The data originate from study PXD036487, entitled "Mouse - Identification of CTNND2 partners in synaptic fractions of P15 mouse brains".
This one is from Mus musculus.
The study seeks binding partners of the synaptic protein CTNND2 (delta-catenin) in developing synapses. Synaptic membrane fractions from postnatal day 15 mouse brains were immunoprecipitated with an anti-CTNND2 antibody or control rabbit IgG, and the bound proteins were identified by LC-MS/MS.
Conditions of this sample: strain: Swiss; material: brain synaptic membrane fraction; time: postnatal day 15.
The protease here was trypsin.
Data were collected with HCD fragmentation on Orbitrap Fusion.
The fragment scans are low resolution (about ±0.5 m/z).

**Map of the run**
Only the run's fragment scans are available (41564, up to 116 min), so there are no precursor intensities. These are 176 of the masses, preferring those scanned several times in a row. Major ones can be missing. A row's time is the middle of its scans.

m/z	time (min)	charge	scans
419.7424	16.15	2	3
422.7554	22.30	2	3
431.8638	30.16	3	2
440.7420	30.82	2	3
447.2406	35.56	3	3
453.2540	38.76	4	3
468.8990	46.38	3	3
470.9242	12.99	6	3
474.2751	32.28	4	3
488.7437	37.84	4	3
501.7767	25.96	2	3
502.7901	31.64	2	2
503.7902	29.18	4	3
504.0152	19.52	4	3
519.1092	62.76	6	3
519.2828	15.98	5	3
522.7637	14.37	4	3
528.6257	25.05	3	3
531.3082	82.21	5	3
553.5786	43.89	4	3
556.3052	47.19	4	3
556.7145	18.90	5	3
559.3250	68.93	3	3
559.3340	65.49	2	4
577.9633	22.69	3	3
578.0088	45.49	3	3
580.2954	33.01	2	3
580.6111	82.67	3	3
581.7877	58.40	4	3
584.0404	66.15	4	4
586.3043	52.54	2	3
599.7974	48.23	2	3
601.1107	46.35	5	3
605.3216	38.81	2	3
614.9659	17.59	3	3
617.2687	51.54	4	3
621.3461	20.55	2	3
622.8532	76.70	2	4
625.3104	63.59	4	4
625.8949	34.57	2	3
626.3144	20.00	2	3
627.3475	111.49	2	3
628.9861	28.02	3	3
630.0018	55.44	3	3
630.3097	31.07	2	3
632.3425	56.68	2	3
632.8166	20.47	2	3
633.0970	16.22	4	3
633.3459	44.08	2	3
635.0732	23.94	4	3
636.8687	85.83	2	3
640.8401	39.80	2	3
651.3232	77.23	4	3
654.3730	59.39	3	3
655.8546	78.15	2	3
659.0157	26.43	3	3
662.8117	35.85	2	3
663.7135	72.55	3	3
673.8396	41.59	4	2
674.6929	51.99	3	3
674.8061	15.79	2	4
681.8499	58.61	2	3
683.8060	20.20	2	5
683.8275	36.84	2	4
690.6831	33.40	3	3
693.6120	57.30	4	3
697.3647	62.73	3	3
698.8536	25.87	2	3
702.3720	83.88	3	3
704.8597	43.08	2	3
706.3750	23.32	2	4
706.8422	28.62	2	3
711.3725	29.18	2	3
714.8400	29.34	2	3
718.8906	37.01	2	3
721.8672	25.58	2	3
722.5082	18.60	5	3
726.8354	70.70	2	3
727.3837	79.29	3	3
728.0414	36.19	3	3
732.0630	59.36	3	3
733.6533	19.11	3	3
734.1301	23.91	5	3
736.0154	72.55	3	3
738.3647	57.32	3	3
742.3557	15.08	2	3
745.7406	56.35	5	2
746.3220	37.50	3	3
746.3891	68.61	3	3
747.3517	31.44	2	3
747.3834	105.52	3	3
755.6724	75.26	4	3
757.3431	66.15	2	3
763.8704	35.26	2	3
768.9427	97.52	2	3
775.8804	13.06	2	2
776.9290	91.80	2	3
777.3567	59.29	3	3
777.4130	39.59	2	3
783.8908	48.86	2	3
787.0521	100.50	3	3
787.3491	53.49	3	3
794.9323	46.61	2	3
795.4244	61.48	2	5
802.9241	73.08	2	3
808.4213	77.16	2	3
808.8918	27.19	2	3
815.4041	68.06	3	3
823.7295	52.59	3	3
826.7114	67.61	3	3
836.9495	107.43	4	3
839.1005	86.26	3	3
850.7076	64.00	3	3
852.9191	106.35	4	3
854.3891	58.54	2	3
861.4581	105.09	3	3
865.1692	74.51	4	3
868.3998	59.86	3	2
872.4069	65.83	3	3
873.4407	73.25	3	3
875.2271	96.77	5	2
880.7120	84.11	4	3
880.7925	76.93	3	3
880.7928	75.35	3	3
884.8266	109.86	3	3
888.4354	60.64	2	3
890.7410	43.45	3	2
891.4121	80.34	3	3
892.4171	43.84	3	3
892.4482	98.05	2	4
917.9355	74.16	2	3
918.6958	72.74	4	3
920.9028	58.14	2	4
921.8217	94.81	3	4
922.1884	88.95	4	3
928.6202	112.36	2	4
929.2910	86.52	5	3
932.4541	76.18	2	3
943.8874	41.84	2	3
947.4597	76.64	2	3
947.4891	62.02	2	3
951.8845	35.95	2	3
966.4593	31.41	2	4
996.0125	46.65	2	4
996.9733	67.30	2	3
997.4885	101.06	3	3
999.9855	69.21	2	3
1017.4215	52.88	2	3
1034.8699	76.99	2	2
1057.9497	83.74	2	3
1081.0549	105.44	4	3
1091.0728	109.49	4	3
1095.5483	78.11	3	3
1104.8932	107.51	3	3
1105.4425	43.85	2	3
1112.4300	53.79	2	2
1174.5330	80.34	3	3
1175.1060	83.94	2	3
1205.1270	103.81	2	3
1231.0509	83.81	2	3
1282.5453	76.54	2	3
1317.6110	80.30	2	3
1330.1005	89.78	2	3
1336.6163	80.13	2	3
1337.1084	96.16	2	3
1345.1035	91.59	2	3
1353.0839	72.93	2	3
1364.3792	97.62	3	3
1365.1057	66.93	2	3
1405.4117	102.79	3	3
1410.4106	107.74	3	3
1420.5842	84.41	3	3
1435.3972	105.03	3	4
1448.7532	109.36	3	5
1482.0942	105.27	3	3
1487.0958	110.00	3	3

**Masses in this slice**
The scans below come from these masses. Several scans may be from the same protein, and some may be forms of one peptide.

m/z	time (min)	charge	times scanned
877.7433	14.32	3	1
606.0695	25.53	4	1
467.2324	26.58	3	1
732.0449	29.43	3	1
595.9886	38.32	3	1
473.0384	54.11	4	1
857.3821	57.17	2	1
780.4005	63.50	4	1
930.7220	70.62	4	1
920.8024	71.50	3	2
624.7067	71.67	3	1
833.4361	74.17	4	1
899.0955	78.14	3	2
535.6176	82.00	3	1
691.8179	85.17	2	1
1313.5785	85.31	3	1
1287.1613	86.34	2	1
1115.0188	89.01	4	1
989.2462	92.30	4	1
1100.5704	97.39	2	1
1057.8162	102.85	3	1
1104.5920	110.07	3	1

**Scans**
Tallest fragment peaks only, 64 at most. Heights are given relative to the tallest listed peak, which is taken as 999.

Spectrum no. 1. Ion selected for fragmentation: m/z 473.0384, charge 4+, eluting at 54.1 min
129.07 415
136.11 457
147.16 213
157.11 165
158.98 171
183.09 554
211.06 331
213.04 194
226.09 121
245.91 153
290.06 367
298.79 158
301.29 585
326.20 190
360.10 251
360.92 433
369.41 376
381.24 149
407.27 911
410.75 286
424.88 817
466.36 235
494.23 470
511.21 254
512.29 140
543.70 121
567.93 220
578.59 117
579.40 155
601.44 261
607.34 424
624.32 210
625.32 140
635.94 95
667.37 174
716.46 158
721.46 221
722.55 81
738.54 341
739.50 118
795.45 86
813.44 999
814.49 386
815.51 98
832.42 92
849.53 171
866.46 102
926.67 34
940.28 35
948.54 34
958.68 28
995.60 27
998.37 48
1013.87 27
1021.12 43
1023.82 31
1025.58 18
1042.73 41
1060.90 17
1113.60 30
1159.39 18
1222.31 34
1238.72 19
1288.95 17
Candidates, best first:
#1 QLRLINQPLPDLKNVK [0.99]
Protein: Microtubule-associated protein 2 (Map2, P20357)
Fragment ions:
129.07 415 y1-H2O
136.11 457 ?
147.16 213 y1
157.11 165 ?
158.98 171 ?
183.09 554 ?
211.06 331 ?
213.04 194 ?
226.09 121 ?
245.91 153 y2
290.06 367 ?
298.79 158 ?
301.29 585 y5(2+)
326.20 190 ?
360.10 251 y3
360.92 433 ?
369.41 376 ?
381.24 149 b3-NH3
407.27 911 y7(2+)
410.75 286 ?
424.88 817 ?
466.36 235 ?
494.23 470 b4-NH3
511.21 254 b4
512.29 140 ?
543.70 121 ?
567.93 220 ?
578.59 117 b10-H2O(2+)
579.40 155 ?
601.44 261 y5
607.34 424 b5-NH3
624.32 210 b5
625.32 140 ?
635.94 95 b11-H2O(2+)
667.37 174 ?
716.46 158 y6
721.46 221 b6-NH3
722.55 81 b6-NH3 13C
738.54 341 b6
739.50 118 b6 13C
795.45 86 y7-H2O
813.44 999 y7
814.49 386 y7 13C
815.51 98 ?
832.42 92 ?
849.53 171 b7-NH3
866.46 102 b7
926.67 34 y8
940.28 35 ?
948.54 34 ?
958.68 28 ?
995.60 27 ?
998.37 48 ?
1013.87 27 ?
1021.12 43 ?
1023.82 31 y9
1025.58 18 ?
1042.73 41 ?
1060.90 17 ?
1113.60 30 ?
1159.39 18 ?
1222.31 34 ?
1238.72 19 ?
1288.95 17 ?

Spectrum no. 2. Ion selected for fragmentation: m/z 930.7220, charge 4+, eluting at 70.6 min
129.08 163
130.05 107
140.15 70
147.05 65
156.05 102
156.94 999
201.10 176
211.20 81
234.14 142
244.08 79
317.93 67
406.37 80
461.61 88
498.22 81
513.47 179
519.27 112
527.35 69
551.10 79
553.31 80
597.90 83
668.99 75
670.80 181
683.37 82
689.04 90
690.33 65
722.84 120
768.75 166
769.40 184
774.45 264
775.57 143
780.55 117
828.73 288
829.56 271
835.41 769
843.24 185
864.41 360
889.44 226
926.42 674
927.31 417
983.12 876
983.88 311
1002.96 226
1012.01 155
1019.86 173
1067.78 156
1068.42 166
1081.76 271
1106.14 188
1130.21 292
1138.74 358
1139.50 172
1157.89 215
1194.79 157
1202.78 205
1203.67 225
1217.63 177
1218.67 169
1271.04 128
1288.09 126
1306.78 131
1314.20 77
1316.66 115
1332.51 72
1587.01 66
Candidates, best first:
#1 NERVSEGPRPFAPVFFQSDDKVSLQDPSALATSK [0.99]
Protein: Microtubule-associated protein 2 (Map2, P20357)
Fragment ions:
129.08 163 y1-H2O
130.05 107 ?
140.15 70 ?
147.05 65 y1
156.05 102 ?
156.94 999 ?
201.10 176 b3(2+)
211.20 81 ?
234.14 142 y2
244.08 79 b2
317.93 67 ?
406.37 80 y4
461.61 88 ?
498.22 81 ?
513.47 179 b9(2+)
519.27 112 y5
527.35 69 ?
551.10 79 ?
553.31 80 ?
597.90 83 ?
668.99 75 ?
670.80 181 b12(2+)
683.37 82 ?
689.04 90 ?
690.33 65 ?
722.84 120 y14(2+) or y20-H2O(3+)
768.75 166 b14(2+)
769.40 184 ?
774.45 264 y8
775.57 143 y8 13C
780.55 117 y15(2+)
828.73 288 ?
829.56 271 ?
835.41 769 b22(3+)
843.24 185 ?
864.41 360 b23(3+)
889.44 226 y9
926.42 674 prec-H2O(4+)
927.31 417 ?
983.12 876 b26(3+)
983.88 311 ?
1002.96 226 ?
1012.01 155 ?
1019.86 173 ?
1067.78 156 ?
1068.42 166 ?
1081.76 271 ?
1106.14 188 ?
1130.21 292 ?
1138.74 358 b20(2+)
1139.50 172 ?
1157.89 215 ?
1194.79 157 ?
1202.78 205 b21(2+) or y33(3+)
1203.67 225 ?
1217.63 177 y12
1218.67 169 y12 13C
1271.04 128 ?
1288.09 126 ?
1306.78 131 ?
1314.20 77 ?
1316.66 115 y13
1332.51 72 ?
1587.01 66 ?

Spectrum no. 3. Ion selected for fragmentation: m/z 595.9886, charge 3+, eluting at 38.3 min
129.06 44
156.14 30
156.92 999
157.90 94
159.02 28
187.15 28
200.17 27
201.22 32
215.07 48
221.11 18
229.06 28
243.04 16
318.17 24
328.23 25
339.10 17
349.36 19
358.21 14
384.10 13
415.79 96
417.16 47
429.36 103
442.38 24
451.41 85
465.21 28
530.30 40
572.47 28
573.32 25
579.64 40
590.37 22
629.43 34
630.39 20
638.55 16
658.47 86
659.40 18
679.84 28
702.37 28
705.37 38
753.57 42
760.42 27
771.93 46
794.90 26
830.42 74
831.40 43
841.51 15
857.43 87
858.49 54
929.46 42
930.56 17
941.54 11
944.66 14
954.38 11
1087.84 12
Candidates, best first:
#1 RVKDSEDVPMVLVGNK [0.99]
Protein: GTPase KRas (Kras, P32883)
Fragment ions:
129.06 44 ?
156.14 30 ?
156.92 999 ?
157.90 94 ?
159.02 28 ?
187.15 28 ?
200.17 27 ?
201.22 32 ?
215.07 48 ?
221.11 18 ?
229.06 28 ?
243.04 16 ?
318.17 24 y3
328.23 25 ?
339.10 17 ?
349.36 19 ?
358.21 14 ?
384.10 13 ?
415.79 96 b7(2+)
417.16 47 y4
429.36 103 y8(2+)
442.38 24 ?
451.41 85 b12-H2O(3+)
465.21 28 b8(2+)
530.30 40 y5
572.47 28 ?
573.32 25 ?
579.64 40 ?
590.37 22 ?
629.43 34 y6
630.39 20 ?
638.55 16 ?
658.47 86 ?
659.40 18 ?
679.84 28 ?
702.37 28 ?
705.37 38 ?
753.57 42 ?
760.42 27 y7
771.93 46 ?
794.90 26 ?
830.42 74 b7
831.40 43 b7 13C
841.51 15 ?
857.43 87 y8
858.49 54 y8 13C
929.46 42 b8
930.56 17 b8 13C
941.54 11 ?
944.66 14 ?
954.38 11 ?
1087.84 12 ?

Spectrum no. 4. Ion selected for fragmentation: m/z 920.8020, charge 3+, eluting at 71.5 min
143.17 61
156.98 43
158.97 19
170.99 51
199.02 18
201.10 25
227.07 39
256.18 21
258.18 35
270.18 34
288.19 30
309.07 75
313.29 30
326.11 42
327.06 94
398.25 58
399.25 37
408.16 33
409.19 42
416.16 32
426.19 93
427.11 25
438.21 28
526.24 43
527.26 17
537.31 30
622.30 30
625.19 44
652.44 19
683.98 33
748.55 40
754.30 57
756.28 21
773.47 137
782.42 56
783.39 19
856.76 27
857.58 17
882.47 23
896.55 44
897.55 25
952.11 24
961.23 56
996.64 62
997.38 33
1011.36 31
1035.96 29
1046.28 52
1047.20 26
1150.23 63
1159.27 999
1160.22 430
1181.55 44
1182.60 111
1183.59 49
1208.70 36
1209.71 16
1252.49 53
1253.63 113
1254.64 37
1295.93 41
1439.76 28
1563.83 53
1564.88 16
Candidates, best first:
#1 GLSSVPEVAEVEPTTKADQGLDFAATK [0.90]
Protein: Microtubule-associated protein 2 (Map2, P20357)
Fragment ions:
143.17 61 a2
156.98 43 ?
158.97 19 ?
170.99 51 b2
199.02 18 ?
201.10 25 ?
227.07 39 ?
256.18 21 ?
258.18 35 b3
270.18 34 ?
288.19 30 ?
309.07 75 ?
313.29 30 ?
326.11 42 ?
327.06 94 b4-H2O or y6(2+)
398.25 58 ?
399.25 37 ?
408.16 33 ?
409.19 42 ?
416.16 32 ?
426.19 93 b5-H2O
427.11 25 b5-H2O 13C
438.21 28 ?
526.24 43 ?
527.26 17 ?
537.31 30 y5
622.30 30 ?
625.19 44 ?
652.44 19 ?
683.98 33 ?
748.55 40 ?
754.30 57 ?
756.28 21 ?
773.47 137 y15-H2O(2+) or y22(3+)
782.42 56 y15(2+)
783.39 19 ?
856.76 27 ?
857.58 17 ?
882.47 23 ?
896.55 44 y17(2+)
897.55 25 ?
952.11 24 ?
961.23 56 ?
996.64 62 y19(2+)
997.38 33 ?
1011.36 31 ?
1035.96 29 ?
1046.28 52 ?
1047.20 26 ?
1150.23 63 ?
1159.27 999 y22(2+)
1160.22 430 ?
1181.55 44 ?
1182.60 111 ?
1183.59 49 ?
1208.70 36 y23(2+)
1209.71 16 ?
1252.49 53 ?
1253.63 113 ?
1254.64 37 ?
1295.93 41 y25(2+)
1439.76 28 ?
1563.83 53 y15
1564.88 16 y15 13C

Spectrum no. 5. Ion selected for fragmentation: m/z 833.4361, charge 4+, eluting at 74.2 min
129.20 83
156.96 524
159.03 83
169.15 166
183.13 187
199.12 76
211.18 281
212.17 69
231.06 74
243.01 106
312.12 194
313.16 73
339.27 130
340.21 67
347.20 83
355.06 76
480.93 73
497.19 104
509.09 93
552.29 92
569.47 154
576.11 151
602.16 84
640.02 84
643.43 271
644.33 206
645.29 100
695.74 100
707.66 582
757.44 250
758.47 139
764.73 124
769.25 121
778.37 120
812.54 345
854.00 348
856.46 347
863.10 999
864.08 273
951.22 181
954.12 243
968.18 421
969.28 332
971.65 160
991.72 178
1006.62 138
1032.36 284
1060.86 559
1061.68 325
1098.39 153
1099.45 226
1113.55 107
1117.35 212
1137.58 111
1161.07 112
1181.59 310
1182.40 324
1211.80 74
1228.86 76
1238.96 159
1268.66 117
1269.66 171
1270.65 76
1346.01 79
Candidates, best first:
#1 STIRDRSSGTASSVAFTPLQGLEIVNPQAAEK [0.90]
Protein: U4/U6 small nuclear ribonucleoprotein Prp31 (Prpf31, Q8CCF0)
Fragment ions:
129.20 83 y1-H2O
156.96 524 ?
159.03 83 ?
169.15 166 ?
183.13 187 ?
199.12 76 ?
211.18 281 ?
212.17 69 ?
231.06 74 ?
243.01 106 ?
312.12 194 ?
313.16 73 ?
339.27 130 ?
340.21 67 ?
347.20 83 y3
355.06 76 ?
480.93 73 b9(2+)
497.19 104 ?
509.09 93 ?
552.29 92 ?
569.47 154 ?
576.11 151 ?
602.16 84 ?
640.02 84 ?
643.43 271 y6
644.33 206 ?
645.29 100 ?
695.74 100 ?
707.66 582 b21(3+)
757.44 250 y7
758.47 139 y7 13C
764.73 124 ?
769.25 121 ?
778.37 120 ?
812.54 345 b16(2+)
854.00 348 b17-H2O(2+) or y16(2+)
856.46 347 y8
863.10 999 b17(2+)
864.08 273 ?
951.22 181 ?
954.12 243 ?
968.18 421 b19(2+)
969.28 332 ?
971.65 160 ?
991.72 178 ?
1006.62 138 ?
1032.36 284 b20(2+)
1060.86 559 b21(2+)
1061.68 325 ?
1098.39 153 ?
1099.45 226 ?
1113.55 107 ?
1117.35 212 b22(2+)
1137.58 111 ?
1161.07 112 ?
1181.59 310 b23(2+)
1182.40 324 ?
1211.80 74 y11
1228.86 76 ?
1238.96 159 ?
1268.66 117 y12
1269.66 171 ?
1270.65 76 ?
1346.01 79 ?

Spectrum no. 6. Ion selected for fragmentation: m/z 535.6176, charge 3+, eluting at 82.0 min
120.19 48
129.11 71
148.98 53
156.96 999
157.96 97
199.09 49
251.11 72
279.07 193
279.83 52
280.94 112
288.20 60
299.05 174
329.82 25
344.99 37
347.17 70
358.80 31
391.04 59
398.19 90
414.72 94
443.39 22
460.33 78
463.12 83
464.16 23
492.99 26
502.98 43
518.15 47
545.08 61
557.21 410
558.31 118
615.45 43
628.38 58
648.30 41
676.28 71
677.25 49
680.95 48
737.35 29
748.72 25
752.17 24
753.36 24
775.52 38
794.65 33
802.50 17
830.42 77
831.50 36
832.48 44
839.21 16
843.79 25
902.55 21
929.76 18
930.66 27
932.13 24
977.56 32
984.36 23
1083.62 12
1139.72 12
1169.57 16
Candidates, best first:
#1 LHFFMPGFAPLTAR [0.99]
Protein: Tubulin beta-3 chain (Tubb3, Q9ERD7) (or a close relative)
Fragment ions:
120.19 48 imm F
129.11 71 ?
148.98 53 ?
156.96 999 y1-H2O
157.96 97 ?
199.09 49 ?
251.11 72 b2
279.07 193 y5(2+)
279.83 52 ?
280.94 112 ?
288.20 60 ?
299.05 174 ?
329.82 25 ?
344.99 37 ?
347.17 70 y3
358.80 31 ?
391.04 59 ?
398.19 90 b3
414.72 94 ?
443.39 22 ?
460.33 78 y4
463.12 83 ?
464.16 23 ?
492.99 26 ?
502.98 43 ?
518.15 47 ?
545.08 61 ?
557.21 410 y5
558.31 118 y5 13C
615.45 43 ?
628.38 58 y6
648.30 41 a5
676.28 71 b5
677.25 49 ?
680.95 48 ?
737.35 29 y13-H2O(2+)
748.72 25 ?
752.17 24 ?
753.36 24 ?
775.52 38 y7
794.65 33 ?
802.50 17 ?
830.42 77 b7
831.50 36 b7 13C
832.48 44 y8
839.21 16 ?
843.79 25 ?
902.55 21 ?
929.76 18 ?
930.66 27 ?
932.13 24 ?
977.56 32 b8
984.36 23 ?
1083.62 12 ?
1139.72 12 ?
1169.57 16 ?

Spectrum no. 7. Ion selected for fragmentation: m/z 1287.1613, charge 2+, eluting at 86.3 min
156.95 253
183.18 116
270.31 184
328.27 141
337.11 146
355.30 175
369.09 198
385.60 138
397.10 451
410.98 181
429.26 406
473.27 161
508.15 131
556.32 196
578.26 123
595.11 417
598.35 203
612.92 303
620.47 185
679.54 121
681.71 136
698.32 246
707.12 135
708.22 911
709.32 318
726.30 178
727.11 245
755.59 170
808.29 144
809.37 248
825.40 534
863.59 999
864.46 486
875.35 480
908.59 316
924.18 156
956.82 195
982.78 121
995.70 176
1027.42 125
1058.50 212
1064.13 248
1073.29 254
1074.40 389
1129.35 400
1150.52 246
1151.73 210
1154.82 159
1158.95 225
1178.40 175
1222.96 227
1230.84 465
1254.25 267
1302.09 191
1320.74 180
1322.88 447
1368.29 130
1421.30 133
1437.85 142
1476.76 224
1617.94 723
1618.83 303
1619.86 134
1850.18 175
Candidates, best first:
#1 (pyro)-QSTEPSIVMPSIGLSAEPPAPKEPK [0.90]
Protein: Microtubule-associated protein 2 (Map2, P20357)
Fragment ions:
156.95 253 ?
183.18 116 ?
270.31 184 ?
328.27 141 ?
337.11 146 ?
355.30 175 y3-H2O
369.09 198 ?
385.60 138 ?
397.10 451 ?
410.98 181 b4-H2O
429.26 406 b4
473.27 161 ?
508.15 131 b5-H2O
556.32 196 ?
578.26 123 ?
595.11 417 b6-H2O
598.35 203 y5
612.92 303 ?
620.47 185 ?
679.54 121 ?
681.71 136 ?
698.32 246 a7
707.12 135 ?
708.22 911 b7-H2O
709.32 318 b7-H2O 13C
726.30 178 b7
727.11 245 ?
755.59 170 ?
808.29 144 b8-NH3
809.37 248 y16(2+)
825.40 534 b8
863.59 999 y8
864.46 486 y8 13C
875.35 480 y17(2+)
908.59 316 ?
924.18 156 ?
956.82 195 ?
982.78 121 ?
995.70 176 ?
1027.42 125 ?
1058.50 212 ?
1064.13 248 y21-H2O(2+)
1073.29 254 y21(2+)
1074.40 389 ?
1129.35 400 ?
1150.52 246 y11
1151.73 210 ?
1154.82 159 ?
1158.95 225 ?
1178.40 175 ?
1222.96 227 ?
1230.84 465 ?
1254.25 267 ?
1302.09 191 ?
1320.74 180 y13
1322.88 447 ?
1368.29 130 ?
1421.30 133 ?
1437.85 142 ?
1476.76 224 ?
1617.94 723 y16
1618.83 303 y16 13C
1619.86 134 ?
1850.18 175 ?

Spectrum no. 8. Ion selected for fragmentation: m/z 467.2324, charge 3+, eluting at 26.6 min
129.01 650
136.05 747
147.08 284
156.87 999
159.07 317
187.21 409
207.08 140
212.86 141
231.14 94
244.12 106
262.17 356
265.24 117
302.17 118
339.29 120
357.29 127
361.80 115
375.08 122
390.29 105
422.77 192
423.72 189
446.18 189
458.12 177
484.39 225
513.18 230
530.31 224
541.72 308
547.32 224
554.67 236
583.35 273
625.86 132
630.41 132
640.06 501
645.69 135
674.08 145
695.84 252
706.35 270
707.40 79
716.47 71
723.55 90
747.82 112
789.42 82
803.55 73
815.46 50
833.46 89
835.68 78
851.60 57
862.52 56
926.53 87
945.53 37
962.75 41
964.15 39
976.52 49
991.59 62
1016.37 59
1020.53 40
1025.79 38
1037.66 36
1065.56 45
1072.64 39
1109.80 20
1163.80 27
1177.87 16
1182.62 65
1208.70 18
Candidates, best first:
#1 YERQEFTAIDK [0.95]
Protein: Arf-GAP with dual PH domain-containing protein 2 (Adap2, Q8R2V5)
Fragment ions:
129.01 650 y1-H2O
136.05 747 imm Y
147.08 284 y1
156.87 999 ?
159.07 317 ?
187.21 409 ?
207.08 140 ?
212.86 141 ?
231.14 94 ?
244.12 106 y2-H2O
262.17 356 y2
265.24 117 y5-H2O(2+) or a2
302.17 118 ?
339.29 120 ?
357.29 127 y3-H2O
361.80 115 ?
375.08 122 ?
390.29 105 ?
422.77 192 ?
423.72 189 ?
446.18 189 y4
458.12 177 ?
484.39 225 ?
513.18 230 b8(2+)
530.31 224 y5-NH3
541.72 308 ?
547.32 224 y5
554.67 236 y9(2+)
583.35 273 ?
625.86 132 ?
630.41 132 ?
640.06 501 ?
645.69 135 ?
674.08 145 ?
695.84 252 ?
706.35 270 b5
707.40 79 b5 13C
716.47 71 ?
723.55 90 ?
747.82 112 ?
789.42 82 ?
803.55 73 ?
815.46 50 ?
833.46 89 ?
835.68 78 ?
851.60 57 ?
862.52 56 ?
926.53 87 ?
945.53 37 ?
962.75 41 ?
964.15 39 ?
976.52 49 ?
991.59 62 ?
1016.37 59 ?
1020.53 40 ?
1025.79 38 ?
1037.66 36 ?
1065.56 45 ?
1072.64 39 ?
1109.80 20 ?
1163.80 27 ?
1177.87 16 ?
1182.62 65 ?
1208.70 18 ?

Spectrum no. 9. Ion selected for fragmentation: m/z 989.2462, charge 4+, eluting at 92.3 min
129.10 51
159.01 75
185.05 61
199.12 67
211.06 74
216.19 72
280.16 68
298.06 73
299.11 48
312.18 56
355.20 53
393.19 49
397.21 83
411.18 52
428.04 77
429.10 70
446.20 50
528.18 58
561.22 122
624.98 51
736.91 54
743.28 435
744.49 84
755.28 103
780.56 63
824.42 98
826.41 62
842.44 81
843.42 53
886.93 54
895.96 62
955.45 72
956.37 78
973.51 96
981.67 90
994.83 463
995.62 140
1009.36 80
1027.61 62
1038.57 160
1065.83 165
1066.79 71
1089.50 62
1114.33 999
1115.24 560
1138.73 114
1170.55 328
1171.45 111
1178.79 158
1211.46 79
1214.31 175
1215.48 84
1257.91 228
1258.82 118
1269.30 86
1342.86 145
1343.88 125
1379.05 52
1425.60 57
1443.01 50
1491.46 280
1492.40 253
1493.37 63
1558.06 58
Candidates, best first:
#1 QSTEPSIVMPSIGLSAEPPAPKEPKDWFIEMPTESK [0.90]
Protein: Microtubule-associated protein 2 (Map2, P20357)
Fragment ions:
129.10 51 y1-H2O
159.01 75 imm W
185.05 61 ?
199.12 67 b2-NH3
211.06 74 ?
216.19 72 ?
280.16 68 ?
298.06 73 ?
299.11 48 ?
312.18 56 ?
355.20 53 ?
393.19 49 ?
397.21 83 ?
411.18 52 y7(2+)
428.04 77 b4-H2O
429.10 70 ?
446.20 50 ?
528.18 58 ?
561.22 122 y5
624.98 51 ?
736.91 54 ?
743.28 435 b7
744.49 84 ?
755.28 103 ?
780.56 63 ?
824.42 98 b8-H2O
826.41 62 ?
842.44 81 b8
843.42 53 b8 13C
886.93 54 ?
895.96 62 ?
955.45 72 b9-H2O
956.37 78 ?
973.51 96 b9
981.67 90 y16(2+)
994.83 463 y27(3+)
995.62 140 ?
1009.36 80 ?
1027.61 62 ?
1038.57 160 y28(3+)
1065.83 165 y18(2+)
1066.79 71 ?
1089.50 62 ?
1114.33 999 y19(2+)
1115.24 560 ?
1138.73 114 ?
1170.55 328 y32(3+)
1171.45 111 ?
1178.79 158 y20(2+)
1211.46 79 ?
1214.31 175 y21(2+) or b24-NH3(2+)
1215.48 84 ?
1257.91 228 y22(2+)
1258.82 118 ?
1269.30 86 ?
1342.86 145 y24(2+)
1343.88 125 ?
1379.05 52 ?
1425.60 57 ?
1443.01 50 y26(2+)
1491.46 280 y27(2+)
1492.40 253 ?
1493.37 63 ?
1558.06 58 ?

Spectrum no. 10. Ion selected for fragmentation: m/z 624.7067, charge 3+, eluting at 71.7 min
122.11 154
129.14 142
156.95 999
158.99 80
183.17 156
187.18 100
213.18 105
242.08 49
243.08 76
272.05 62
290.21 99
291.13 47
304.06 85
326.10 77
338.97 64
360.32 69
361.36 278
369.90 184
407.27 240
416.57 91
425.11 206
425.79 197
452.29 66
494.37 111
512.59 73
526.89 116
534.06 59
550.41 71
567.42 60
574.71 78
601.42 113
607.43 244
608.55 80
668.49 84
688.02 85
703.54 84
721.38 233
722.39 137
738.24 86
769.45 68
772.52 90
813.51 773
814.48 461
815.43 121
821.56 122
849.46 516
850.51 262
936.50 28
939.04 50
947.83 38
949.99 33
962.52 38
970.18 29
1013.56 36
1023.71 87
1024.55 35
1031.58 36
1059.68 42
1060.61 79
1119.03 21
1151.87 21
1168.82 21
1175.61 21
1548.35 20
Relative to scan 1, this peptide measures about 17.03 Da lighter. Shared peaks include scan 1's y3, y5, y7, y7(2+) and y9. Shifted by that mass: that scan's b4 to 494.37, b5 to 607.43, b6 to 721.38, b7 to 849.46.
Candidates, best first:
#1 (pyro)-QLRLINQPLPDLKNVK [0.90]
Protein: Microtubule-associated protein 2 (Map2, P20357)
Fragment ions:
122.11 154 ?
129.14 142 y1-H2O
156.95 999 ?
158.99 80 ?
183.17 156 ?
187.18 100 ?
213.18 105 ?
242.08 49 ?
243.08 76 ?
272.05 62 ?
290.21 99 ?
291.13 47 ?
304.06 85 ?
326.10 77 ?
338.97 64 ?
360.32 69 y3
361.36 278 b6(2+)
369.90 184 ?
407.27 240 y7(2+)
416.57 91 ?
425.11 206 ?
425.79 197 ?
452.29 66 ?
494.37 111 b4
512.59 73 y9(2+)
526.89 116 ?
534.06 59 ?
550.41 71 ?
567.42 60 y10-H2O(2+)
574.71 78 ?
601.42 113 y5
607.43 244 b5
608.55 80 b5 13C
668.49 84 ?
688.02 85 ?
703.54 84 ?
721.38 233 b6
722.39 137 b6 13C
738.24 86 ?
769.45 68 ?
772.52 90 ?
813.51 773 y7
814.48 461 y7 13C
815.43 121 ?
821.56 122 a7
849.46 516 b7
850.51 262 b7 13C
936.50 28 ?
939.04 50 ?
947.83 38 ?
949.99 33 ?
962.52 38 ?
970.18 29 ?
1013.56 36 ?
1023.71 87 y9
1024.55 35 y9 13C
1031.58 36 ?
1059.68 42 b9
1060.61 79 ?
1119.03 21 ?
1151.87 21 y10
1168.82 21 ?
1175.61 21 ?
1548.35 20 ?

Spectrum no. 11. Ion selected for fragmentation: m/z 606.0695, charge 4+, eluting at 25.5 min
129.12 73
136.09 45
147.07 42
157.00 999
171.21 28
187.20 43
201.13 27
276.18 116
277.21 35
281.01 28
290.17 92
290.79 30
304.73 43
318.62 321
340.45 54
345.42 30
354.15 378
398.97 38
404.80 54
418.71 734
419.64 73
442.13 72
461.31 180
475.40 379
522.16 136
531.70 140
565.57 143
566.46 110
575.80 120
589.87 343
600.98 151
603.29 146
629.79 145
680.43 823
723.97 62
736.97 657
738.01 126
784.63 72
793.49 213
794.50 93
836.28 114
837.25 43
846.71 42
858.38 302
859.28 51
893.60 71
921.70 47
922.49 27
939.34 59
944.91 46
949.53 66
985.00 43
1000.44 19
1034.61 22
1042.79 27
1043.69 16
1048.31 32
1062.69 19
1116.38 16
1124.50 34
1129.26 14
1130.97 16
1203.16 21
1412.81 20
Candidates, best first:
#1 ARVDHGAEIITQSPSRSSVASPR [0.99]
Protein: Microtubule-associated protein 2 (Map2, P20357)
Fragment ions:
129.12 73 ?
136.09 45 ?
147.07 42 ?
157.00 999 y1-H2O
171.21 28 ?
187.20 43 ?
201.13 27 ?
276.18 116 ?
277.21 35 ?
281.01 28 ?
290.17 92 b5(2+)
290.79 30 ?
304.73 43 ?
318.62 321 b6(2+)
340.45 54 ?
345.42 30 ?
354.15 378 b7(2+)
398.97 38 ?
404.80 54 ?
418.71 734 b8(2+)
419.64 73 ?
442.13 72 b4
461.31 180 ?
475.40 379 b9(2+)
522.16 136 ?
531.70 140 b10(2+)
565.57 143 y11(2+)
566.46 110 ?
575.80 120 ?
589.87 343 ?
600.98 151 ?
603.29 146 ?
629.79 145 y12(2+)
680.43 823 y13(2+)
723.97 62 ?
736.97 657 y14(2+)
738.01 126 ?
784.63 72 ?
793.49 213 y15(2+)
794.50 93 ?
836.28 114 b8
837.25 43 b8 13C
846.71 42 ?
858.38 302 y16(2+)
859.28 51 ?
893.60 71 y17(2+)
921.70 47 ?
922.49 27 ?
939.34 59 ?
944.91 46 ?
949.53 66 b9
985.00 43 ?
1000.44 19 ?
1034.61 22 a10
1042.79 27 ?
1043.69 16 ?
1048.31 32 y20(2+)
1062.69 19 b10
1116.38 16 ?
1124.50 34 ?
1129.26 14 ?
1130.97 16 ?
1203.16 21 ?
1412.81 20 ?

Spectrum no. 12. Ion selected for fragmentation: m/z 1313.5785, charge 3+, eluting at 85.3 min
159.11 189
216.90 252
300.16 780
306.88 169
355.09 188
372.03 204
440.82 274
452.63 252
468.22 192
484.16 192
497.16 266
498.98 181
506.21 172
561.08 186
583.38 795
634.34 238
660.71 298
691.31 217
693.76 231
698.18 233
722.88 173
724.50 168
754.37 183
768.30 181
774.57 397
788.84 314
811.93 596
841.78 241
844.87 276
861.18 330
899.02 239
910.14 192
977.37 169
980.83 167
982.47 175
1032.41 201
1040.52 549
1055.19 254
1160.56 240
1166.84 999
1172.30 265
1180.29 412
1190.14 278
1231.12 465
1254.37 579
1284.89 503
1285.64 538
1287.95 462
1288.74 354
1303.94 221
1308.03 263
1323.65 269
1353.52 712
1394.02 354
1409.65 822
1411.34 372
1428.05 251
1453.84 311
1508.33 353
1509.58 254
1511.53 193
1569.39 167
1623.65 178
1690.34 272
Candidates, best first:
#1 GELMENDQDAMEYSSEEEEVDLQTALTGYQTKQR picked at isotope +1 [0.80]
Protein: Probable ATP-dependent RNA helicase DDX46 (Ddx46, Q569Z5), if the peptide is right
Fragment ions:
159.11 189 a2
216.90 252 ?
300.16 780 b3
306.88 169 ?
355.09 188 ?
372.03 204 ?
440.82 274 y7(2+)
452.63 252 ?
468.22 192 ?
484.16 192 ?
497.16 266 ?
498.98 181 ?
506.21 172 ?
561.08 186 ?
583.38 795 y10(2+)
634.34 238 ?
660.71 298 y17(3+) or y5
691.31 217 ?
693.76 231 ?
698.18 233 ?
722.88 173 ?
724.50 168 ?
754.37 183 y13(2+)
768.30 181 ?
774.57 397 ?
788.84 314 ?
811.93 596 y14(2+)
841.78 241 ?
844.87 276 ?
861.18 330 ?
899.02 239 ?
910.14 192 ?
977.37 169 ?
980.83 167 ?
982.47 175 ?
1032.41 201 b9
1040.52 549 ?
1055.19 254 y18(2+)
1160.56 240 ?
1166.84 999 ?
1172.30 265 ?
1180.29 412 ?
1190.14 278 ?
1231.12 465 ?
1254.37 579 ?
1284.89 503 ?
1285.64 538 ?
1287.95 462 y22(2+)
1288.74 354 ?
1303.94 221 ?
1308.03 263 ?
1323.65 269 ?
1353.52 712 ?
1394.02 354 ?
1409.65 822 ?
1411.34 372 ?
1428.05 251 ?
1453.84 311 y25(2+)
1508.33 353 ?
1509.58 254 ?
1511.53 193 y26(2+)
1569.39 167 ?
1623.65 178 ?
1690.34 272 ?

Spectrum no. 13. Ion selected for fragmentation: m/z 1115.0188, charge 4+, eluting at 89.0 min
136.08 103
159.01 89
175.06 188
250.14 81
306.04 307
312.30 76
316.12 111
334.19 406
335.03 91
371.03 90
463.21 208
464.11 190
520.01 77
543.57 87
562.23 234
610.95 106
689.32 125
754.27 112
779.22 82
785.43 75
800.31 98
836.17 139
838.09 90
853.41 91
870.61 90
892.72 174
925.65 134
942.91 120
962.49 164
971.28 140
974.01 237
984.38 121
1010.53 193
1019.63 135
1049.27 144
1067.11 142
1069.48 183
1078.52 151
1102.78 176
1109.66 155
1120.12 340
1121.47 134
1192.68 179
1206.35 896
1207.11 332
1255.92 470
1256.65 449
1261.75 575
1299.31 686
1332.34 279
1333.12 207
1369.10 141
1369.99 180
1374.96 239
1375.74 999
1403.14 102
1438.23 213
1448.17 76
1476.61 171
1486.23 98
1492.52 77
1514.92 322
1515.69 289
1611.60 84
Candidates, best first:
#1 FWEVISDEHGIDPSGNYVGDSDLQLERISVYYNEASSHK picked at isotope +1 [0.60]
#2 FWEVISDEHGIDPSGNYVGDSDLQLERISVYYN(deam)EASSHK [0.10]
#3 FWEVISDEHGIDPSGN(deam)YVGDSDLQLERISVYYNEASSHK [0.05]
#4 FWEVISDEHGIDPSGNYVGDSDLQ(deam)LERISVYYNEASSHK [0.05]
Protein: Tubulin beta-3 chain (Tubb3, Q9ERD7)
Fragment ions, taking the likeliest candidate:
136.08 103 imm Y
159.01 89 imm W
175.06 188 ?
250.14 81 ?
306.04 307 a2
312.30 76 ?
316.12 111 b2-H2O
334.19 406 b2
335.03 91 ?
371.03 90 y3
463.21 208 b3
464.11 190 ?
520.01 77 ?
543.57 87 ?
562.23 234 b4
610.95 106 ?
689.32 125 ?
754.27 112 ?
779.22 82 ?
785.43 75 y20(3+)
800.31 98 ?
836.17 139 ?
838.09 90 ?
853.41 91 ?
870.61 90 ?
892.72 174 b16(2+)
925.65 134 ?
942.91 120 ?
962.49 164 y16(2+)
971.28 140 ?
974.01 237 b17(2+)
984.38 121 ?
1010.53 193 ?
1019.63 135 ?
1049.27 144 ?
1067.11 142 ?
1069.48 183 ?
1078.52 151 ?
1102.78 176 ?
1109.66 155 b20(2+)
1120.12 340 y19(2+)
1121.47 134 ?
1192.68 179 ?
1206.35 896 y21(2+)
1207.11 332 ?
1255.92 470 y22(2+)
1256.65 449 ?
1261.75 575 ?
1299.31 686 y35(3+)
1332.34 279 y36(3+)
1333.12 207 ?
1369.10 141 ?
1369.99 180 ?
1374.96 239 ?
1375.74 999 ?
1403.14 102 ?
1438.23 213 ?
1448.17 76 ?
1476.61 171 ?
1486.23 98 ?
1492.52 77 ?
1514.92 322 y27(2+)
1515.69 289 ?
1611.60 84 ?

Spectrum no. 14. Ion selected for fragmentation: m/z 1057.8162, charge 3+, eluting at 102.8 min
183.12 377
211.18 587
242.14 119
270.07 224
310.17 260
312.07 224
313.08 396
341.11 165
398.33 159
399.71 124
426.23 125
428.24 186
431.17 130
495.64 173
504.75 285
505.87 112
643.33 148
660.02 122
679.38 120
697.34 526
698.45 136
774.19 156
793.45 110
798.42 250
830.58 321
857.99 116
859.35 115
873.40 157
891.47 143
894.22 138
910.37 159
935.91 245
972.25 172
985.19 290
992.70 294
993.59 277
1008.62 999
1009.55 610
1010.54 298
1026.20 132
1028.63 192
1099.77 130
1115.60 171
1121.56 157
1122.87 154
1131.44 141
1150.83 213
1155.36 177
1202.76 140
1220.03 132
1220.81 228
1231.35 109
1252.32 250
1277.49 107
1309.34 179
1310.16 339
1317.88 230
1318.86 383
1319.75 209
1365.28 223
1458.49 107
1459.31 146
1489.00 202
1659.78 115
Candidates, best first:
#1 AALGLQDSDDEDAAVDIDEQIESM(ox)FNSKK picked at isotope +1 [0.35]
#2 AALGLQDSDDEDAAVDIDEQIESM(ox)FN(deam)SKK [0.15]
#3 AALGLQDSDDEDAAVDIDEQ(deam)IESM(ox)FNSKK [0.05]
Protein: Probable ATP-dependent RNA helicase DDX46 (Ddx46, Q569Z5), if the peptide is right
Fragment ions, taking the likeliest candidate:
183.12 377 ?
211.18 587 ?
242.14 119 ?
270.07 224 ?
310.17 260 ?
312.07 224 ?
313.08 396 b4
341.11 165 ?
398.33 159 a5
399.71 124 ?
426.23 125 b5
428.24 186 ?
431.17 130 ?
495.64 173 ?
504.75 285 ?
505.87 112 ?
643.33 148 ?
660.02 122 ?
679.38 120 ?
697.34 526 ?
698.45 136 ?
774.19 156 ?
793.45 110 ?
798.42 250 ?
830.58 321 ?
857.99 116 ?
859.35 115 ?
873.40 157 y23(3+)
891.47 143 ?
894.22 138 ?
910.37 159 ?
935.91 245 y16(2+)
972.25 172 ?
985.19 290 ?
992.70 294 ?
993.59 277 ?
1008.62 999 ?
1009.55 610 ?
1010.54 298 ?
1026.20 132 ?
1028.63 192 y18(2+)
1099.77 130 y9
1115.60 171 b11
1121.56 157 ?
1122.87 154 ?
1131.44 141 ?
1150.83 213 y20(2+)
1155.36 177 ?
1202.76 140 ?
1220.03 132 ?
1220.81 228 ?
1231.35 109 ?
1252.32 250 ?
1277.49 107 ?
1309.34 179 y23(2+)
1310.16 339 ?
1317.88 230 ?
1318.86 383 ?
1319.75 209 ?
1365.28 223 ?
1458.49 107 y26(2+)
1459.31 146 ?
1489.00 202 ?
1659.78 115 ?

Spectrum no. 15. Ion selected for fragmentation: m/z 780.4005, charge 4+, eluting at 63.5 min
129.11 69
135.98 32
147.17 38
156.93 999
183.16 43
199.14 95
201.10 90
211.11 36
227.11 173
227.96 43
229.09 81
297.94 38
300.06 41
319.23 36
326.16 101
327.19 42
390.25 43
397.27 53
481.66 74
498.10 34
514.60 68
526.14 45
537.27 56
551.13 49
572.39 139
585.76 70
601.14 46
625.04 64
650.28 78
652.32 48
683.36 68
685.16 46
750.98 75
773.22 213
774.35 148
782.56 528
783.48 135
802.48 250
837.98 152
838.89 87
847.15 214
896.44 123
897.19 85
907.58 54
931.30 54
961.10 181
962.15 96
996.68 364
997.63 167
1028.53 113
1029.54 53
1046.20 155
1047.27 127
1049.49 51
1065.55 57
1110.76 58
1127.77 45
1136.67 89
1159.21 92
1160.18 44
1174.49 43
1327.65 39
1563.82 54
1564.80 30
Relative to scan 4, this peptide measures about 358.19 Da heavier. Recurring here: scan 4's y5, y15, y15(2+), y17(2+), y19(2+) and y22(2+).
Candidates, best first:
#1 TEKGLSSVPEVAEVEPTTKADQGLDFAATK [0.99]
Protein: Microtubule-associated protein 2 (Map2, P20357)
Fragment ions:
129.11 69 y1-H2O
135.98 32 ?
147.17 38 y1
156.93 999 ?
183.16 43 ?
199.14 95 ?
201.10 90 ?
211.11 36 ?
227.11 173 ?
227.96 43 ?
229.09 81 ?
297.94 38 ?
300.06 41 ?
319.23 36 y3
326.16 101 ?
327.19 42 ?
390.25 43 y4
397.27 53 ?
481.66 74 ?
498.10 34 ?
514.60 68 ?
526.14 45 ?
537.27 56 y5
551.13 49 ?
572.39 139 ?
585.76 70 ?
601.14 46 ?
625.04 64 ?
650.28 78 ?
652.32 48 y6
683.36 68 y13(2+)
685.16 46 ?
750.98 75 ?
773.22 213 y22(3+)
774.35 148 ?
782.56 528 y15(2+)
783.48 135 ?
802.48 250 b8
837.98 152 y16-H2O(2+)
838.89 87 ?
847.15 214 y16(2+)
896.44 123 y17(2+)
897.19 85 ?
907.58 54 ?
931.30 54 ?
961.10 181 y18(2+)
962.15 96 ?
996.68 364 y19(2+)
997.63 167 ?
1028.53 113 b10
1029.54 53 b10 13C
1046.20 155 y20(2+)
1047.27 127 ?
1049.49 51 ?
1065.55 57 y10
1110.76 58 ?
1127.77 45 b11
1136.67 89 y11
1159.21 92 y22(2+)
1160.18 44 ?
1174.49 43 ?
1327.65 39 b13
1563.82 54 y15
1564.80 30 y15 13C

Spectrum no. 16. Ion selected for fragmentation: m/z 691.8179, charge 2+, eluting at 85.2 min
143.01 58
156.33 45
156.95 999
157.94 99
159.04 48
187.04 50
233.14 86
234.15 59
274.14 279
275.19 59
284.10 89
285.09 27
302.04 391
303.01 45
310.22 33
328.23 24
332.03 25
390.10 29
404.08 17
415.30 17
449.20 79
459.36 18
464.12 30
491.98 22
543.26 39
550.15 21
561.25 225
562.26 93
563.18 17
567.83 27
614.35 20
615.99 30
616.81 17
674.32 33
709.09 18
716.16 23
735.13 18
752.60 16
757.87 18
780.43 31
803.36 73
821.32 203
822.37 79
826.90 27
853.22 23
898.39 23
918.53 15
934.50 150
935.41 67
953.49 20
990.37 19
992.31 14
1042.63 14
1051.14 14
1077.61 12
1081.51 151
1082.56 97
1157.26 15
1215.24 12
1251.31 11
Candidates, best first:
#1 DWFIEMPTESK [0.99]
Protein: Microtubule-associated protein 2 (Map2, P20357)
Fragment ions:
143.01 58 ?
156.33 45 ?
156.95 999 ?
157.94 99 ?
159.04 48 ?
187.04 50 ?
233.14 86 ?
234.15 59 y2
274.14 279 a2
275.19 59 ?
284.10 89 b2-H2O
285.09 27 ?
302.04 391 b2
303.01 45 ?
310.22 33 ?
328.23 24 ?
332.03 25 ?
390.10 29 ?
404.08 17 ?
415.30 17 ?
449.20 79 b3
459.36 18 ?
464.12 30 y4
491.98 22 ?
543.26 39 y5-H2O
550.15 21 ?
561.25 225 y5
562.26 93 b4
563.18 17 b4 13C
567.83 27 ?
614.35 20 ?
615.99 30 ?
616.81 17 ?
674.32 33 y6-H2O
709.09 18 ?
716.16 23 ?
735.13 18 ?
752.60 16 ?
757.87 18 ?
780.43 31 ?
803.36 73 y7-H2O
821.32 203 y7
822.37 79 b6
826.90 27 ?
853.22 23 ?
898.39 23 ?
918.53 15 ?
934.50 150 y8
935.41 67 y8 13C
953.49 20 ?
990.37 19 ?
992.31 14 ?
1042.63 14 ?
1051.14 14 ?
1077.61 12 ?
1081.51 151 y9
1082.56 97 y9 13C
1157.26 15 ?
1215.24 12 ?
1251.31 11 ?

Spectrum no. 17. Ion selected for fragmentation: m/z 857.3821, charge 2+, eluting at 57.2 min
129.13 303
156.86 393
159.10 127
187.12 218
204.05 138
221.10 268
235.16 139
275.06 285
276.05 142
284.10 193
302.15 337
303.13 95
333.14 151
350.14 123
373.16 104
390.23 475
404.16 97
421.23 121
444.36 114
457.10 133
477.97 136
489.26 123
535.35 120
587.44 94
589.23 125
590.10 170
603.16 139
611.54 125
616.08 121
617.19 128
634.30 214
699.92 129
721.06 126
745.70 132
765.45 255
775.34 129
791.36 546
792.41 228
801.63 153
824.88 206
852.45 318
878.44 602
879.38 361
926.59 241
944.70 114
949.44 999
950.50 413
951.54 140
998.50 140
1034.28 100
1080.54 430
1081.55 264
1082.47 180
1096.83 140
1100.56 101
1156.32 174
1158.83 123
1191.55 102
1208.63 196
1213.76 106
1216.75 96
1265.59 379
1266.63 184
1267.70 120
Candidates, best first:
#1 VSDFGQMASGMNVDAGK [0.99]
Protein: Microtubule-associated protein 2 (Map2, P20357)
Fragment ions:
129.13 303 y1-H2O
156.86 393 ?
159.10 127 a2
187.12 218 b2
204.05 138 y2
221.10 268 ?
235.16 139 ?
275.06 285 y3
276.05 142 ?
284.10 193 b3-H2O
302.15 337 b3
303.13 95 ?
333.14 151 ?
350.14 123 ?
373.16 104 y4-NH3
390.23 475 y4
404.16 97 ?
421.23 121 a4
444.36 114 ?
457.10 133 ?
477.97 136 ?
489.26 123 y5
535.35 120 ?
587.44 94 ?
589.23 125 ?
590.10 170 ?
603.16 139 ?
611.54 125 ?
616.08 121 ?
617.19 128 b6-NH3
634.30 214 b6
699.92 129 ?
721.06 126 ?
745.70 132 ?
765.45 255 b7
775.34 129 ?
791.36 546 y8
792.41 228 y8 13C
801.63 153 ?
824.88 206 ?
852.45 318 ?
878.44 602 y9
879.38 361 y9 13C
926.59 241 ?
944.70 114 ?
949.44 999 y10
950.50 413 y10 13C
951.54 140 ?
998.50 140 ?
1034.28 100 ?
1080.54 430 y11
1081.55 264 y11 13C
1082.47 180 ?
1096.83 140 ?
1100.56 101 ?
1156.32 174 ?
1158.83 123 ?
1191.55 102 y12-NH3
1208.63 196 y12
1213.76 106 ?
1216.75 96 ?
1265.59 379 y13
1266.63 184 y13 13C
1267.70 120 ?

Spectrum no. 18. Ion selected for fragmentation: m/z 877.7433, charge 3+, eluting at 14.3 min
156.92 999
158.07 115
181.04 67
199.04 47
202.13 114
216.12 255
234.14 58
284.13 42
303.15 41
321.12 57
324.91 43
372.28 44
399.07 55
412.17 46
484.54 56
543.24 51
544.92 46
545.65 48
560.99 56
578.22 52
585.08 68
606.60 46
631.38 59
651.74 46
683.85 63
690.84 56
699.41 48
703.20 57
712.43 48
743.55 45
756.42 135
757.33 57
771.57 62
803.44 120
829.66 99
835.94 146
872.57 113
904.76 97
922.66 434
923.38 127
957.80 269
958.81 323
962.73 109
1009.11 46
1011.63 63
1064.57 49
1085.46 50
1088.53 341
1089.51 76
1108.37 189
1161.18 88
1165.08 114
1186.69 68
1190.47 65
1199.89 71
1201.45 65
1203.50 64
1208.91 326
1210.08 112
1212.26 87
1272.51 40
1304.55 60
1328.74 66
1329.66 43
Candidates, best first:
#1 SQSNSNVAPGEKQTDPSTPQQESSK [0.99]
Protein: Isoform 2 of Cyclin-dependent kinase 13 (Cdk13, Q69ZA1-2)
Fragment ions:
156.92 999 ?
158.07 115 ?
181.04 67 ?
199.04 47 b2-NH3
202.13 114 ?
216.12 255 b2
234.14 58 y2
284.13 42 ?
303.15 41 b3
321.12 57 y3
324.91 43 ?
372.28 44 ?
399.07 55 ?
412.17 46 ?
484.54 56 ?
543.24 51 ?
544.92 46 y10(2+)
545.65 48 ?
560.99 56 ?
578.22 52 y5
585.08 68 ?
606.60 46 ?
631.38 59 ?
651.74 46 ?
683.85 63 ?
690.84 56 ?
699.41 48 b7-H2O
703.20 57 ?
712.43 48 ?
743.55 45 ?
756.42 135 ?
757.33 57 ?
771.57 62 ?
803.44 120 y7
829.66 99 ?
835.94 146 ?
872.57 113 ?
904.76 97 ?
922.66 434 y17(2+)
923.38 127 ?
957.80 269 y18(2+)
958.81 323 ?
962.73 109 ?
1009.11 46 ?
1011.63 63 ?
1064.57 49 y20(2+)
1085.46 50 ?
1088.53 341 y10
1089.51 76 y10 13C
1108.37 189 y21(2+)
1161.18 88 ?
1165.08 114 y22(2+)
1186.69 68 ?
1190.47 65 ?
1199.89 71 ?
1201.45 65 ?
1203.50 64 y11
1208.91 326 y23(2+)
1210.08 112 ?
1212.26 87 ?
1272.51 40 ?
1304.55 60 y12
1328.74 66 ?
1329.66 43 ?

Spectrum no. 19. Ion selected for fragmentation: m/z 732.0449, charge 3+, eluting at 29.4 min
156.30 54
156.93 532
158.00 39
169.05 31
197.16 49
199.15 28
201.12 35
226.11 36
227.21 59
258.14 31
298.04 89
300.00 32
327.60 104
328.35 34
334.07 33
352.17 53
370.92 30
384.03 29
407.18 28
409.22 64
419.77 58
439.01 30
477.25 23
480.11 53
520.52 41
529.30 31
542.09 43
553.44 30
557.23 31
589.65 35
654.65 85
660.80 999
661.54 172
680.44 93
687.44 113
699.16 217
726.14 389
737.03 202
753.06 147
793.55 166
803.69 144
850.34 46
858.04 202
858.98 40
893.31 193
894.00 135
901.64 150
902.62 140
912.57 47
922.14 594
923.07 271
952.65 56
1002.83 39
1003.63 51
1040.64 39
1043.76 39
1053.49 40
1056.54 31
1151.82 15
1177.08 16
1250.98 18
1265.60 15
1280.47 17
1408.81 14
Against scan 11, the neutral mass is about 227.14 Da lighter. Recurring here: scan 11's y13(2+), y14(2+), y15(2+), y16(2+) and y17(2+).
Candidates, best first:
#1 VDHGAEIITQSPSRSSVASPR [0.90]
Protein: Microtubule-associated protein 2 (Map2, P20357)
Fragment ions:
156.30 54 ?
156.93 532 y1-H2O
158.00 39 ?
169.05 31 ?
197.16 49 b2-H2O
199.15 28 ?
201.12 35 ?
226.11 36 ?
227.21 59 ?
258.14 31 ?
298.04 89 ?
300.00 32 ?
327.60 104 ?
328.35 34 ?
334.07 33 b3-H2O
352.17 53 b3
370.92 30 ?
384.03 29 ?
407.18 28 ?
409.22 64 b4
419.77 58 ?
439.01 30 ?
477.25 23 ?
480.11 53 b5
520.52 41 ?
529.30 31 y5
542.09 43 ?
553.44 30 ?
557.23 31 ?
589.65 35 ?
654.65 85 ?
660.80 999 y19(3+)
661.54 172 ?
680.44 93 y13(2+)
687.44 113 ?
699.16 217 y20(3+)
726.14 389 prec-H2O(3+)
737.03 202 y14(2+)
753.06 147 ?
793.55 166 y15(2+)
803.69 144 ?
850.34 46 ?
858.04 202 y16(2+)
858.98 40 ?
893.31 193 y17(2+)
894.00 135 ?
901.64 150 ?
902.62 140 ?
912.57 47 ?
922.14 594 y18(2+)
923.07 271 ?
952.65 56 ?
1002.83 39 ?
1003.63 51 ?
1040.64 39 ?
1043.76 39 ?
1053.49 40 ?
1056.54 31 ?
1151.82 15 ?
1177.08 16 ?
1250.98 18 ?
1265.60 15 ?
1280.47 17 ?
1408.81 14 ?

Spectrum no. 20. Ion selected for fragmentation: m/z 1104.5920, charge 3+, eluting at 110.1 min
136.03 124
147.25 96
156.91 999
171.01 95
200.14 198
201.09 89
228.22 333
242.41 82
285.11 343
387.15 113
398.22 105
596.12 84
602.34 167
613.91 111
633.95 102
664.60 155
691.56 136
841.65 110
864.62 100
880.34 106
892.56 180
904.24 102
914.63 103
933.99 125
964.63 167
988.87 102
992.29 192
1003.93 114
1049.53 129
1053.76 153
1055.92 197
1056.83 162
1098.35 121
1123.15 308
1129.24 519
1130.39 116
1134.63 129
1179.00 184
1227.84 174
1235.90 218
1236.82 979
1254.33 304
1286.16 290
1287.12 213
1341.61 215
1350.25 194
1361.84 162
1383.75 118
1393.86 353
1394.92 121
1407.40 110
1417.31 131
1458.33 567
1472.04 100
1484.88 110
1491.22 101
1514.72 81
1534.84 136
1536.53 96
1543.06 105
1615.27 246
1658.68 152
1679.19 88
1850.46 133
Candidates, best first:
#1 NLGIESQVDVM(ox)QQATNAILRGGTILAPTVSAK [0.90]
Protein: Probable ATP-dependent RNA helicase DDX46 (Ddx46, Q569Z5)
Fragment ions:
136.03 124 ?
147.25 96 y1
156.91 999 ?
171.01 95 ?
200.14 198 a2 or y2-H2O
201.09 89 ?
228.22 333 b2
242.41 82 ?
285.11 343 b3
387.15 113 y4-NH3
398.22 105 b4
596.12 84 ?
602.34 167 y6
613.91 111 ?
633.95 102 ?
664.60 155 ?
691.56 136 ?
841.65 110 y17(2+)
864.62 100 ?
880.34 106 ?
892.56 180 ?
904.24 102 ?
914.63 103 ?
933.99 125 ?
964.63 167 ?
988.87 102 ?
992.29 192 ?
1003.93 114 ?
1049.53 129 ?
1053.76 153 ?
1055.92 197 y21(2+)
1056.83 162 ?
1098.35 121 ?
1123.15 308 ?
1129.24 519 y22(2+)
1130.39 116 ?
1134.63 129 ?
1179.00 184 y23(2+)
1227.84 174 ?
1235.90 218 ?
1236.82 979 ?
1254.33 304 ?
1286.16 290 y25(2+)
1287.12 213 ?
1341.61 215 ?
1350.25 194 ?
1361.84 162 ?
1383.75 118 y14
1393.86 353 ?
1394.92 121 ?
1407.40 110 ?
1417.31 131 ?
1458.33 567 ?
1472.04 100 ?
1484.88 110 ?
1491.22 101 ?
1514.72 81 y29(2+)
1534.84 136 ?
1536.53 96 ?
1543.06 105 y30(2+)
1615.27 246 ?
1658.68 152 ?
1679.19 88 ?
1850.46 133 ?

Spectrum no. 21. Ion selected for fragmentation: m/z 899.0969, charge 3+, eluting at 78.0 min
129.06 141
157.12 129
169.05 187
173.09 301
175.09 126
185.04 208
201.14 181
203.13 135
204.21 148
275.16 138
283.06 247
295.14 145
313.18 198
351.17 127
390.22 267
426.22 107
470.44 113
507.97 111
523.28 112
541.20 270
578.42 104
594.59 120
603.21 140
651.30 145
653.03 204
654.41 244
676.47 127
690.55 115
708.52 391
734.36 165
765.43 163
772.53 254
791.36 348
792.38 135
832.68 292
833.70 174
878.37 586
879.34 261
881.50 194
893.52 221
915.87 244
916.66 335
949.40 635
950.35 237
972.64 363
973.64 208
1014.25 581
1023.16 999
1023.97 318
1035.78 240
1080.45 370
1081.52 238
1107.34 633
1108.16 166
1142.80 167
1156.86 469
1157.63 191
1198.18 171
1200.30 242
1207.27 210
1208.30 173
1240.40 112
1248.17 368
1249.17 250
Compared with scan 17, this peptide measures about 981.52 Da heavier. Shared peaks include that scan's y2, y3, y4, y8, y9, y10 and y11.
Candidates, best first:
#1 AEPSQLDIKVSDFGQMASGMNVDAGK [0.99]
Protein: Microtubule-associated protein 2 (Map2, P20357)
Fragment ions:
129.06 141 y1-H2O
157.12 129 ?
169.05 187 ?
173.09 301 a2
175.09 126 ?
185.04 208 ?
201.14 181 b2
203.13 135 ?
204.21 148 y2
275.16 138 y3
283.06 247 ?
295.14 145 ?
313.18 198 ?
351.17 127 ?
390.22 267 y4
426.22 107 ?
470.44 113 ?
507.97 111 ?
523.28 112 ?
541.20 270 b10(2+) or y11(2+)
578.42 104 ?
594.59 120 ?
603.21 140 y6
651.30 145 ?
653.03 204 ?
654.41 244 ?
676.47 127 ?
690.55 115 ?
708.52 391 ?
734.36 165 y7
765.43 163 ?
772.53 254 ?
791.36 348 y8
792.38 135 y8 13C
832.68 292 y24(3+)
833.70 174 ?
878.37 586 y9
879.34 261 y9 13C
881.50 194 ?
893.52 221 ?
915.87 244 ?
916.66 335 ?
949.40 635 y10
950.35 237 y10 13C
972.64 363 b19-H2O(2+)
973.64 208 ?
1014.25 581 ?
1023.16 999 ?
1023.97 318 ?
1035.78 240 y20(2+)
1080.45 370 y11
1081.52 238 ?
1107.34 633 ?
1108.16 166 ?
1142.80 167 ?
1156.86 469 ?
1157.63 191 ?
1198.18 171 ?
1200.30 242 ?
1207.27 210 ?
1208.30 173 ?
1240.40 112 ?
1248.17 368 y24(2+)
1249.17 250 ?

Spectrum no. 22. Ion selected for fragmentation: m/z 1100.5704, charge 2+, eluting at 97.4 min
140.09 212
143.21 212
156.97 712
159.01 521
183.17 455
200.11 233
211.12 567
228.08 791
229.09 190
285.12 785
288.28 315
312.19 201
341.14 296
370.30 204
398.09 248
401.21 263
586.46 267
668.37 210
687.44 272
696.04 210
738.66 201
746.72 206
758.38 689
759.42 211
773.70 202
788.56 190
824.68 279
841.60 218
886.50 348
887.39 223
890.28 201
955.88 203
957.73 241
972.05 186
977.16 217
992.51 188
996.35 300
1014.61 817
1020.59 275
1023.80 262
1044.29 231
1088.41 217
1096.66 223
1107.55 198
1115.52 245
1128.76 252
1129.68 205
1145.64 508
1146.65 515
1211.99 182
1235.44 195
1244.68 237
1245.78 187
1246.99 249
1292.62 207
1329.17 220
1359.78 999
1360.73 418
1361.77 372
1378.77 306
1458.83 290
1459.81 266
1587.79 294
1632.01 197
Candidates, best first:
#1 NLGIESQVDVMQQATNAILR [0.99]
Protein: Probable ATP-dependent RNA helicase DDX46 (Ddx46, Q569Z5)
Fragment ions:
140.09 212 ?
143.21 212 ?
156.97 712 ?
159.01 521 ?
183.17 455 ?
200.11 233 a2
211.12 567 b2-NH3
228.08 791 b2
229.09 190 ?
285.12 785 b3
288.28 315 y2
312.19 201 ?
341.14 296 ?
370.30 204 a4
398.09 248 ?
401.21 263 y3
586.46 267 y5
668.37 210 ?
687.44 272 y6
696.04 210 ?
738.66 201 ?
746.72 206 ?
758.38 689 y7
759.42 211 y7 13C
773.70 202 ?
788.56 190 ?
824.68 279 ?
841.60 218 b8
886.50 348 y8
887.39 223 y8 13C
890.28 201 ?
955.88 203 ?
957.73 241 ?
972.05 186 ?
977.16 217 ?
992.51 188 ?
996.35 300 ?
1014.61 817 y9
1020.59 275 ?
1023.80 262 ?
1044.29 231 ?
1088.41 217 ?
1096.66 223 ?
1107.55 198 ?
1115.52 245 ?
1128.76 252 ?
1129.68 205 ?
1145.64 508 y10
1146.65 515 ?
1211.99 182 ?
1235.44 195 ?
1244.68 237 y11
1245.78 187 y11 13C
1246.99 249 ?
1292.62 207 ?
1329.17 220 ?
1359.78 999 y12
1360.73 418 y12 13C
1361.77 372 ?
1378.77 306 ?
1458.83 290 y13
1459.81 266 y13 13C
1587.79 294 ?
1632.01 197 ?

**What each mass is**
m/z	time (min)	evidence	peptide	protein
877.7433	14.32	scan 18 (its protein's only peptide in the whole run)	SQSNSNVAPGEKQTDPSTPQQESSK	Cdk13 (rests on one peptide)
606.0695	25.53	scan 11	ARVDHGAEIITQSPSRSSVASPR	Map2
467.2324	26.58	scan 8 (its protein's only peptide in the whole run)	YERQEFTAIDK	Adap2 (rests on one peptide)
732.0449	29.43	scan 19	VDHGAEIITQSPSRSSVASPR	Map2
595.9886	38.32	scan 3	RVKDSEDVPMVLVGNK	Kras
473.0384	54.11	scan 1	QLRLINQPLPDLKNVK	Map2
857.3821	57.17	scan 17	VSDFGQMASGMNVDAGK	Map2
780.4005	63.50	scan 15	TEKGLSSVPEVAEVEPTTKADQGLDFAATK	Map2
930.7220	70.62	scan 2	NERVSEGPRPFAPVFFQSDDKVSLQDPSALATSK	Map2
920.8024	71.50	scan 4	GLSSVPEVAEVEPTTKADQGLDFAATK	Map2
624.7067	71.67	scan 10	(pyro)-QLRLINQPLPDLKNVK	Map2
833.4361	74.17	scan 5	STIRDRSSGTASSVAFTPLQGLEIVNPQAAEK	Prpf31
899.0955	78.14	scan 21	AEPSQLDIKVSDFGQMASGMNVDAGK	Map2
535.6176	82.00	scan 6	LHFFMPGFAPLTAR	Tubb3 (or a close relative)
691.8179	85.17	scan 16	DWFIEMPTESK	Map2
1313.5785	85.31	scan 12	GELMENDQDAMEYSSEEEEVDLQTALTGYQTKQR picked at isotope +1 (uncertain)	Ddx46, if the peptide is right
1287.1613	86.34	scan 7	(pyro)-QSTEPSIVMPSIGLSAEPPAPKEPK	Map2
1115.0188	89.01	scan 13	FWEVISDEHGIDPSGNYVGDSDLQLERISVYYNEASSHK picked at isotope +1 (modification uncertain)	Tubb3
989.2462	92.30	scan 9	QSTEPSIVMPSIGLSAEPPAPKEPKDWFIEMPTESK	Map2
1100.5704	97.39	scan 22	NLGIESQVDVMQQATNAILR	Ddx46
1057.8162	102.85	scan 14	AALGLQDSDDEDAAVDIDEQIESM(ox)FNSKK picked at isotope +1 (only a guess)	Ddx46, if the peptide is right
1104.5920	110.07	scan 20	NLGIESQVDVM(ox)QQATNAILRGGTILAPTVSAK	Ddx46

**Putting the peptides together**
- Scans 1, 2, 4, 7, 9, 10, 11, 15, 16, 17, 19 and 21: 11 peptides of Microtubule-associated protein 2 (Map2, P20357). These scans cover residues 237-272, 329-362, 1017-1072, 1660-1675 and 1771-1793 of its 1828 residues.
- Scans 6 and 13: 2 peptides of Tubulin beta-3 chain (Tubb3, Q9ERD7). These scans cover residues 20-58 and 263-276 of its 450 residues. 1 of the peptides could also come from a close relative.
- Scans 20 and 22: 2 peptides of Probable ATP-dependent RNA helicase DDX46 (Ddx46, Q569Z5). These scans cover residues 864-895 of its 1032 residues. Scans 12 and 14 may belong here too.